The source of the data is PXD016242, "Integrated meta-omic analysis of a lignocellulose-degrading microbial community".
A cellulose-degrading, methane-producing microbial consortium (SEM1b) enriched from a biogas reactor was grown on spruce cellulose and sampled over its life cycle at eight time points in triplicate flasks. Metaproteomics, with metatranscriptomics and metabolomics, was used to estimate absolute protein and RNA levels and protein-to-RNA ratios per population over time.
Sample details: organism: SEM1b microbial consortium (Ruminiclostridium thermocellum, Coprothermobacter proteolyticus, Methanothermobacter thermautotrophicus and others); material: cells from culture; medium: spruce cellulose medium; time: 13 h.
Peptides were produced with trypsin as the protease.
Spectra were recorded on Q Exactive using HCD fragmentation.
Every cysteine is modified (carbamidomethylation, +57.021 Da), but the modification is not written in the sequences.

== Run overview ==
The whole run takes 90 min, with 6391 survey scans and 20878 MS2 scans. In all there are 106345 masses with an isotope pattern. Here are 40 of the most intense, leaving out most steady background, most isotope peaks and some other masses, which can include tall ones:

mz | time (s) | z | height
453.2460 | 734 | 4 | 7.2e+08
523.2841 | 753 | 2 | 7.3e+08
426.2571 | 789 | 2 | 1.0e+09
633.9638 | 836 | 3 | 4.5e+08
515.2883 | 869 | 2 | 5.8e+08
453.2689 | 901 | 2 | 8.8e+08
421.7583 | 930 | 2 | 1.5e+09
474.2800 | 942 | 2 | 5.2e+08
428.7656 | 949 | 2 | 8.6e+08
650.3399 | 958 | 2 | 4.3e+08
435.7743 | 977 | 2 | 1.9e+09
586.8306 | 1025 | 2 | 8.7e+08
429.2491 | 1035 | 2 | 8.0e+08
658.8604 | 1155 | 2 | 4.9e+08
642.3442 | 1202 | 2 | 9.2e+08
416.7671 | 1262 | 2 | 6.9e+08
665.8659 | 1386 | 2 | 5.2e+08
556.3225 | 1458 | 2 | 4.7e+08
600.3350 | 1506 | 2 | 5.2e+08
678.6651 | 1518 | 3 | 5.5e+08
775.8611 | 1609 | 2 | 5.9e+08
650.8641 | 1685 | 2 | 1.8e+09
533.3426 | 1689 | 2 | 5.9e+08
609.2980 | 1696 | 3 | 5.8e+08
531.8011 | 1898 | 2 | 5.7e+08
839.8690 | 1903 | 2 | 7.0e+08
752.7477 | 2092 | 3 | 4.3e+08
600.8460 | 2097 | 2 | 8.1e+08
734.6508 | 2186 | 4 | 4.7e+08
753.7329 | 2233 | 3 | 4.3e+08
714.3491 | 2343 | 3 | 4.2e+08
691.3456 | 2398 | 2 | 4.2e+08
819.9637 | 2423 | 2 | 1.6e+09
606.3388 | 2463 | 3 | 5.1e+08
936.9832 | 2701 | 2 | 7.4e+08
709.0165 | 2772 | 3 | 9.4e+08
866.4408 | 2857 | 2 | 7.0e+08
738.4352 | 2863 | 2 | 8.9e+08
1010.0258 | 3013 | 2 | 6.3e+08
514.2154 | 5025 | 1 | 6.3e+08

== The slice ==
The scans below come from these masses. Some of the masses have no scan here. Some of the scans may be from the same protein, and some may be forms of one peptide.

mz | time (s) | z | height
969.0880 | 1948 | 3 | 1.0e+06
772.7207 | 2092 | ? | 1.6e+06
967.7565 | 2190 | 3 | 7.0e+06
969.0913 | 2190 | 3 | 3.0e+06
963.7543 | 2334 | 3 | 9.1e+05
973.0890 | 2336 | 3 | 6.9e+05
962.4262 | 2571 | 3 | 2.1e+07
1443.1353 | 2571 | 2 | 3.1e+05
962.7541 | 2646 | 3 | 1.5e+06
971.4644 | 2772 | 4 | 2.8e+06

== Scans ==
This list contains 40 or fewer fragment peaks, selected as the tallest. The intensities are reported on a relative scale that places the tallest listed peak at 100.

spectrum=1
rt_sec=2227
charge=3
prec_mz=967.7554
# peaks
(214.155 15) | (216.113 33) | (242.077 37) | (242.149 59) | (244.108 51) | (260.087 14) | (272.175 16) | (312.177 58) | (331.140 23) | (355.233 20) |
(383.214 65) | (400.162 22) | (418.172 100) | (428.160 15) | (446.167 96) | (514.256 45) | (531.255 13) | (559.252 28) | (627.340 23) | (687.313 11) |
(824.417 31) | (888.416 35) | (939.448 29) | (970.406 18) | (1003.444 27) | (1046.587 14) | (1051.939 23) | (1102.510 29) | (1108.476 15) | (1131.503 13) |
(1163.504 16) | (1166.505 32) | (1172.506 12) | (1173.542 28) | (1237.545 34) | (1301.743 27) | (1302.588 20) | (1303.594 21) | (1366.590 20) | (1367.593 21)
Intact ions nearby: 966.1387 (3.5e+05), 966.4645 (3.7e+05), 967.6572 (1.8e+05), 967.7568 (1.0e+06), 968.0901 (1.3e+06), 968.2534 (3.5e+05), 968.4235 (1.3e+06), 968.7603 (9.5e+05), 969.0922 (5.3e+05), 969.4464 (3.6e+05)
What each peak is: 312.177 y(2) +HR; 383.214 y(3) +A; 514.256 y(4) +M; 627.340 y(5) +L; 888.416 y(7) +NM(ox); 1003.444 y(8) +D; 1166.505 y(9) +Y; 1237.545 y(10) +A; 1366.590 y(11) +E; 260.087 b(3) +DSG; 446.167 b(4) +W; 559.252 b(5) +I; 687.313 b(6) +Q; 824.417 y(7)-CH4SO; 939.448 y(8)-CH4SO; 1102.510 y(9)-CH4SO; 1173.542 y(10)-CH4SO; 1302.588 y(11)-CH4SO; 1163.504 y(19)-NH3^2; 242.077 b(3)-H2O; 428.160 b(4)-H2O; 418.172 a(4); 531.255 a(5); 214.155 int(IQ-CO); 216.113 int(GW-CO); 242.149 int(IQ); 244.108 int(GW); 331.140 int(SGW); 355.233 int(IQL); 1303.594 y(11)-CH4SO 13C; 1367.593 y(11) 13C
What it could be: {"DSGWIQLYSENNQEAYDNM(ox)LMAHR": 0.99}

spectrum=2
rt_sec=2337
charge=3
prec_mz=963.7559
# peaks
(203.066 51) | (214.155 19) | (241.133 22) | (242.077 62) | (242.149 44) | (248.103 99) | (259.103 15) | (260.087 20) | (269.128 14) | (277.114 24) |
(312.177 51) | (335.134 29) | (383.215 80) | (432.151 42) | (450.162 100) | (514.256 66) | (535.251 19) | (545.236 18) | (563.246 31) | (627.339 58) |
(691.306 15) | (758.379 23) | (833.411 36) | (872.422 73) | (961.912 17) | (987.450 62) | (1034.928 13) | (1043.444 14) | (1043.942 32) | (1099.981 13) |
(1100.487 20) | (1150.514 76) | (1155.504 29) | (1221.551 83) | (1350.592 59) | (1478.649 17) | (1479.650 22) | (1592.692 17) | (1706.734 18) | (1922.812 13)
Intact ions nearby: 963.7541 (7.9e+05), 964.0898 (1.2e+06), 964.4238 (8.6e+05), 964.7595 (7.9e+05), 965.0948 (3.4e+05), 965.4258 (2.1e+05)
Relative to scan 1, the neutral mass is about 12.00 Da lighter. Recurring here: that scan's b(3), y(2), y(3), y(4) and y(5).
What each peak is: 312.177 y(2) +HR; 383.215 y(3) +A; 514.256 y(4) +M; 627.339 y(5) +L; 758.379 y(6) +M; 872.422 y(7) +N; 987.450 y(8) +D; 1150.514 y(9) +Y; 1221.551 y(10) +A; 1350.592 y(11) +E; 1478.649 y(12) +Q; 1592.692 y(13) +N; 1706.734 y(14) +N; 1922.812 y(16) +SE; 961.912 y(16)^2; 1043.444 y(17)^2 +Y; 1099.981 y(18)^2 +L; 203.066 b(2) +DS; 260.087 b(3) +G; 450.162 b(4) +W(kyn); 563.246 b(5) +I; 691.306 b(6) +Q; 1034.928 y(17)-NH3^2; 1155.504 y(19)-NH3^2; 242.077 b(3)-H2O; 432.151 b(4)-H2O; 545.236 b(5)-H2O; 535.251 a(5); 214.155 int(IQ-CO); 242.149 int(IQ); 248.103 int(GW(kyn)); 335.134 int(SGW(kyn)); 1043.942 y(17)^2 13C; 1100.487 y(18)^2 13C; 1479.650 y(12) 13C
What it could be: {"DSGW(kyn)IQLYSENNQEAYDNMLMAHR": 0.90}

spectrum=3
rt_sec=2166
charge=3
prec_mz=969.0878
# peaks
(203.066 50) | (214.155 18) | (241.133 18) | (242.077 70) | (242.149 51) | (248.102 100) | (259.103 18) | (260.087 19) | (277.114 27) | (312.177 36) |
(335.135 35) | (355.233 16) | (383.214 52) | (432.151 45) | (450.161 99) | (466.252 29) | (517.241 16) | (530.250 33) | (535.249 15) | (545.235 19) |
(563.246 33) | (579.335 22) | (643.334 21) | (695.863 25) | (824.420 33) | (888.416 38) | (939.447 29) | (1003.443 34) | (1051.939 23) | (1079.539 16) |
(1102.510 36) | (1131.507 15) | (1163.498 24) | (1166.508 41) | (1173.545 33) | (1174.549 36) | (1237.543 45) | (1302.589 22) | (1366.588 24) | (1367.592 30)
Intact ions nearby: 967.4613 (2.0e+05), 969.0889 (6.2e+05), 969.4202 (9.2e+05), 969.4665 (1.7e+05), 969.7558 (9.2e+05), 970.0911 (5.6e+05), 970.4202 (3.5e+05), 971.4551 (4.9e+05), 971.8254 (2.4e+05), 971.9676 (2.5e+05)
Against scan 1, the neutral mass is about 4.00 Da heavier. Shared peaks include that scan's b(3), y(2), y(3), y(7), y(8), y(9), y(10) and y(11). Moved by the same mass: that scan's b(4) to 450.161, b(5) to 563.246.
What each peak is: 312.177 y(2) +HR; 383.214 y(3) +A; 530.250 y(4) +M(ox); 643.334 y(5) +L; 888.416 y(7) +NM; 1003.443 y(8) +D; 1166.508 y(9) +Y; 1237.543 y(10) +A; 1366.588 y(11) +E; 203.066 b(2) +DS; 260.087 b(3) +G; 450.161 b(4) +W(kyn); 563.246 b(5) +I; 466.252 y(4)-CH4SO; 579.335 y(5)-CH4SO; 824.420 y(7)-CH4SO; 939.447 y(8)-CH4SO; 1102.510 y(9)-CH4SO; 1173.545 y(10)-CH4SO; 1302.589 y(11)-CH4SO; 1163.498 y(19)-NH3^2; 242.077 b(3)-H2O; 432.151 b(4)-H2O; 545.235 b(5)-H2O; 535.249 a(5); 214.155 int(IQ-CO); 242.149 int(IQ); 248.102 int(GW(kyn)); 335.135 int(SGW(kyn)); 355.233 int(IQL); 1174.549 y(10)-CH4SO 13C; 1367.592 y(11) 13C
What it could be: {"DSGW(kyn)IQLYSENNQEAYDNMLM(ox)AHR": 0.90}

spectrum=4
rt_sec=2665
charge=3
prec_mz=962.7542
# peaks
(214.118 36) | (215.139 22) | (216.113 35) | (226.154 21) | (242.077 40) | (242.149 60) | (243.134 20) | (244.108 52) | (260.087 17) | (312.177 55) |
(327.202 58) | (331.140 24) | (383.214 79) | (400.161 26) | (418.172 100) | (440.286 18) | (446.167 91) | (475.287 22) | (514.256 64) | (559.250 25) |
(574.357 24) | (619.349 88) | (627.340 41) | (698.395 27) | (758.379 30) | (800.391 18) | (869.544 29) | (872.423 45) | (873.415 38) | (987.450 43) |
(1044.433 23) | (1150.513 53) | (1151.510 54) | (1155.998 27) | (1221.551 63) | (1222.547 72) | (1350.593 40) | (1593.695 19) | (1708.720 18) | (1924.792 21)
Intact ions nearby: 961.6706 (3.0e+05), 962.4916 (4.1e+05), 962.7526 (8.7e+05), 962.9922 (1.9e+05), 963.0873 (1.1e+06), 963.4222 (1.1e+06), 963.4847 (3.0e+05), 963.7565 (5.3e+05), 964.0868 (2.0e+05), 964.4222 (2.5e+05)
What each peak is: 312.177 y(2) +HR; 383.214 y(3) +A; 514.256 y(4) +M; 627.340 y(5) +L; 758.379 y(6) +M; 872.423 y(7) +N; 987.450 y(8) +D; 1150.513 y(9) +Y; 1221.551 y(10) +A; 1350.593 y(11) +E; 260.087 b(3) +DSG; 446.167 b(4) +W; 559.250 b(5) +I; 800.391 b(7) +QL; 1155.998 y(19)-NH3^2; 242.077 b(3)-H2O; 418.172 a(4); 216.113 int(GW-CO); 242.149 int(IQ); 244.108 int(GW); 331.140 int(SGW); 1151.510 y(9) 13C; 1222.547 y(10) 13C
What it could be: {"DSGWIQLYSENNQ(deam)EAYDNMLMAHR": 0.35, "DSGWIQLYSENN(deam)QEAYDNMLMAHR": 0.30, "DSGWIQLYSEN(deam)NQEAYDNMLMAHR": 0.25}

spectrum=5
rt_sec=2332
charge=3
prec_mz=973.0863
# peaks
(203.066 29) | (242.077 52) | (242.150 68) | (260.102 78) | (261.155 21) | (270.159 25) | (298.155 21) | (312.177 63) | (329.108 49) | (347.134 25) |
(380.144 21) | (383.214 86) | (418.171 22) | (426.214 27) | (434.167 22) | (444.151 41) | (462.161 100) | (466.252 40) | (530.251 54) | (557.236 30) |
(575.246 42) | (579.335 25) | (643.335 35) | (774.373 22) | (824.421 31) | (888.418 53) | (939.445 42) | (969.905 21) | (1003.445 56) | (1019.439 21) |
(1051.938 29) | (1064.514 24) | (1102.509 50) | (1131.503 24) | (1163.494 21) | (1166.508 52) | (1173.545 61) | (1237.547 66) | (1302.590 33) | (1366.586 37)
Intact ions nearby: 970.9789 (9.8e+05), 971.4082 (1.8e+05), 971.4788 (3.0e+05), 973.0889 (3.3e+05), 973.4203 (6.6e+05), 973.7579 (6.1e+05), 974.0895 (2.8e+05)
Relative to scan 1, the neutral mass is about 15.99 Da heavier. Shared peaks include scan 1's y(2), y(3), y(7), y(8), y(9), y(10) and y(11). Shifted by that mass: that scan's b(4) to 462.161, b(5) to 575.246, y(4) to 530.251, y(5) to 643.335.
What each peak is: 312.177 y(2) +HR; 383.214 y(3) +A; 530.251 y(4) +M(ox); 643.335 y(5) +L; 774.373 y(6) +M; 888.418 y(7) +N; 1003.445 y(8) +D; 1166.508 y(9) +Y; 1237.547 y(10) +A; 1366.586 y(11) +E; 969.905 y(16)^2; 203.066 b(2) +DS; 462.161 b(4) +GW(ox); 575.246 b(5) +I; 466.252 y(4)-CH4SO; 579.335 y(5)-CH4SO; 824.421 y(7)-CH4SO; 939.445 y(8)-CH4SO; 1102.509 y(9)-CH4SO; 1173.545 y(10)-CH4SO; 1302.590 y(11)-CH4SO; 1163.494 y(19)-NH3^2; 242.077 b(3)-H2O; 444.151 b(4)-H2O; 557.236 b(5)-H2O; 434.167 a(4); 242.150 int(IQ); 260.102 int(GW(ox)); 347.134 int(SGW(ox)); 380.144 int(YSE)
What it could be: {"DSGW(ox)IQLYSENNQEAYDNMLM(ox)AHR": 0.75}

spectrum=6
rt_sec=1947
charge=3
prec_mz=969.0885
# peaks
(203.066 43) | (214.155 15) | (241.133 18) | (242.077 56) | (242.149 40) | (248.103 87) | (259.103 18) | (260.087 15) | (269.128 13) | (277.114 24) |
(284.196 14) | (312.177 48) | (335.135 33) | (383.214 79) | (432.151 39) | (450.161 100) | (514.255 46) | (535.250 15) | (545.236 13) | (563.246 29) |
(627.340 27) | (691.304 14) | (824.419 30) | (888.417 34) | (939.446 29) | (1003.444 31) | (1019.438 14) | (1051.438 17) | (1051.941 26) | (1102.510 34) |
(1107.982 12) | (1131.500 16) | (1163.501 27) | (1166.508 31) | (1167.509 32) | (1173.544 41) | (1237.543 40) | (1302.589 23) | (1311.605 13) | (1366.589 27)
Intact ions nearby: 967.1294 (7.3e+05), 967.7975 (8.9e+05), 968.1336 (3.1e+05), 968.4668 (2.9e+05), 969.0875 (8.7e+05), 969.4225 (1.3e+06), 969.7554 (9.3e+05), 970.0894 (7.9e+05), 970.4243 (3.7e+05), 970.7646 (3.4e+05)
Same precursor as scan 3, but 4 min earlier. A modification may sit on another residue here, which would move the fragments between the two sites. Recurring here: that scan's b(5), y(2), y(3), y(7), y(8), y(9), y(10) and y(11).
What each peak is: 312.177 y(2) +HR; 383.214 y(3) +A; 514.255 y(4) +M; 627.340 y(5) +L; 888.417 y(7) +NM(ox); 1003.444 y(8) +D; 1166.508 y(9) +Y; 1237.543 y(10) +A; 1366.589 y(11) +E; 1051.438 y(17)^2; 1107.982 y(18)^2 +L; 203.066 b(2) +DS; 260.087 b(3) +G; 450.161 b(4) +W(kyn); 563.246 b(5) +I; 691.304 b(6) +Q; 824.419 y(7)-CH4SO; 939.446 y(8)-CH4SO; 1102.510 y(9)-CH4SO; 1173.544 y(10)-CH4SO; 1302.589 y(11)-CH4SO; 1019.438 y(17)-CH4SO^2; 1163.501 y(19)-NH3^2; 242.077 b(3)-H2O; 432.151 b(4)-H2O; 545.236 b(5)-H2O; 535.250 a(5); 214.155 int(IQ-CO); 242.149 int(IQ); 248.103 int(GW(kyn)); 335.135 int(SGW(kyn)); 1051.941 y(17)^2 13C; 1167.509 y(9) 13C
What it could be: {"DSGW(kyn)IQLYSENNQEAYDNM(ox)LMAHR": 0.90}

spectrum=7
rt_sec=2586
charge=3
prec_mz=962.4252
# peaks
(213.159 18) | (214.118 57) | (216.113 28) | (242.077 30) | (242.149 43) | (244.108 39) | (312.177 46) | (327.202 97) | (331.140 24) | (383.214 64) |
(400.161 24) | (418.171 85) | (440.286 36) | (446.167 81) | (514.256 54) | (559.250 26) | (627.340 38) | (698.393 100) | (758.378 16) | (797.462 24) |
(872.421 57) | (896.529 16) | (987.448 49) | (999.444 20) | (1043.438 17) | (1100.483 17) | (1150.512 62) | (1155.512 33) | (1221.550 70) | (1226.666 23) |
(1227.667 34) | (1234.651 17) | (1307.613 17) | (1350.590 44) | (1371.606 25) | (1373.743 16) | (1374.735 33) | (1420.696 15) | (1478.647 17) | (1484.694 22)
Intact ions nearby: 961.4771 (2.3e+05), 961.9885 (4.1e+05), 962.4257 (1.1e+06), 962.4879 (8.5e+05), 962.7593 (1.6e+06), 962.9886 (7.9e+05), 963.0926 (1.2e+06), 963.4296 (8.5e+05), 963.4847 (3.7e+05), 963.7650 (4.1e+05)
Relative to scan 2, the neutral mass is about 3.99 Da lighter. Recurring here: that scan's y(6), y(7), y(8), y(9), y(10), y(11), y(12) and y(17)^2. Shifted by that mass: that scan's b(4) to 446.167, b(5) to 559.250.
What each peak is: 312.177 y(2) +HR; 383.214 y(3) +A; 514.256 y(4) +M; 627.340 y(5) +L; 758.378 y(6) +M; 872.421 y(7) +N; 987.448 y(8) +D; 1150.512 y(9) +Y; 1221.550 y(10) +A; 1350.590 y(11) +E; 1478.647 y(12) +Q; 1043.438 y(17)^2; 446.167 b(4); 559.250 b(5) +I; 242.077 b(3)-H2O; 418.171 a(4); 216.113 int(GW-CO); 242.149 int(IQ); 244.108 int(GW); 331.140 int(SGW)
What it could be: {"DSGWIQLYSENNQEAYDNMLMAHR": 0.99}
Probably mixed in: NVLIITDGVFSM(ox)DGDIAK, charge 2, m/z 962.49; its peaks: 214.118 b(2); 327.202 b(3); 440.286 b(4); 999.444 y(9); 1371.606 y(13); 1484.694 y(14)

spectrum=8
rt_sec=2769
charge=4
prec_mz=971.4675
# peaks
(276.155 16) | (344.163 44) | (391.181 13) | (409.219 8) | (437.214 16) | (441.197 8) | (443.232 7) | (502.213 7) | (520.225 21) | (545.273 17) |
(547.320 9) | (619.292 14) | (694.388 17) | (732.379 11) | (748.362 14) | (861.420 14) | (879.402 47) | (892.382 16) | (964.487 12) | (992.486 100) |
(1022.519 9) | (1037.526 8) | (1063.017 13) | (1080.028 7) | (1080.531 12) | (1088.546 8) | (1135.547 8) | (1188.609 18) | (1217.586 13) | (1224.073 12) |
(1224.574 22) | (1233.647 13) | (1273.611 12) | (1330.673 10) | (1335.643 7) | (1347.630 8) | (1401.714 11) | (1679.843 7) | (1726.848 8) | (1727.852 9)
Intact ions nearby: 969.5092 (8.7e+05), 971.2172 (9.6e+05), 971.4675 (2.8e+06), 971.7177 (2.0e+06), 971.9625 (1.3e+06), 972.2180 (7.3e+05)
What each peak is: 276.155 y(2) +EK; 391.181 y(3) +D; 520.225 y(4) +E; 619.292 y(5) +V; 732.379 y(6) +L; 861.420 y(7) +E; 1088.546 y(9) +NI; 1217.586 y(10) +E; 1330.673 y(11) +I; 1401.714 y(12) +A; 1726.848 y(15) +TSH; 1022.519 y(18)^2 +GFI; 1080.028 y(19)^2 +D; 1224.073 y(21)^2 +CQ; 1273.611 y(22)^2 +V; 437.214 b(4); 748.362 b(7) +PDV; 879.402 b(8) +M; 992.486 b(9) +L; 545.273 b(10)^2 +P; 1188.609 b(11) +V; 1335.643 b(12) +M(ox); 502.213 y(4)-H2O; 1135.547 y(20)-NH3^2; 409.219 a(4); 964.487 a(9); 344.163 int(PVM(ox)); 443.232 int(PVM(ox)V); 1080.531 y(19)^2 13C; 1224.574 y(21)^2 13C; 1727.852 y(15) 13C
What it could be: {"IGEHPDVMLPVM(ox)VCQDGFITSHAIENIELVEDEK selected as M+2": 0.98}

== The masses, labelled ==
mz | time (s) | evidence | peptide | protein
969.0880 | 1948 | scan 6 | DSGW(kyn)IQLYSENNQEAYDNM(ox)LMAHR | Pyruvate flavodoxin/ferredoxin oxidoreductase domain protein (A3DI15)
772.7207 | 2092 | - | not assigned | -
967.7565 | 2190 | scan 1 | DSGWIQLYSENNQEAYDNM(ox)LMAHR | Pyruvate flavodoxin/ferredoxin oxidoreductase domain protein (A3DI15)
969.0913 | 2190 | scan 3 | DSGW(kyn)IQLYSENNQEAYDNMLM(ox)AHR | Pyruvate flavodoxin/ferredoxin oxidoreductase domain protein (A3DI15)
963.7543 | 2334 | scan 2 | DSGW(kyn)IQLYSENNQEAYDNMLMAHR | Pyruvate flavodoxin/ferredoxin oxidoreductase domain protein (A3DI15)
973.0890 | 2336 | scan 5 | DSGW(ox)IQLYSENNQEAYDNMLM(ox)AHR (uncertain) | Pyruvate flavodoxin/ferredoxin oxidoreductase domain protein (A3DI15), if the peptide is right
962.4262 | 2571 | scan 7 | DSGWIQLYSENNQEAYDNMLMAHR | Pyruvate flavodoxin/ferredoxin oxidoreductase domain protein (A3DI15)
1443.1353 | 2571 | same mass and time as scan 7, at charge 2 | DSGWIQLYSENNQEAYDNMLMAHR | Pyruvate flavodoxin/ferredoxin oxidoreductase domain protein (A3DI15)
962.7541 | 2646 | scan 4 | DSGWIQLYSENNQ(deam)EAYDNMLMAHR (site uncertain) | Pyruvate flavodoxin/ferredoxin oxidoreductase domain protein (A3DI15)
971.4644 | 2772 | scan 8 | IGEHPDVMLPVM(ox)VCQDGFITSHAIENIELVEDEK selected as M+2 | Pyruvate flavodoxin/ferredoxin oxidoreductase domain protein (A3DI15)

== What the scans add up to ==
- Scans 1, 2, 3, 4, 6, 7 and 8: 2 peptides of Pyruvate flavodoxin/ferredoxin oxidoreductase domain protein (Cthe_2392, A3DI15, Acetivibrio thermocellus). These scans cover residues 129-186 of its 394 residues. Scan 5 may belong here too.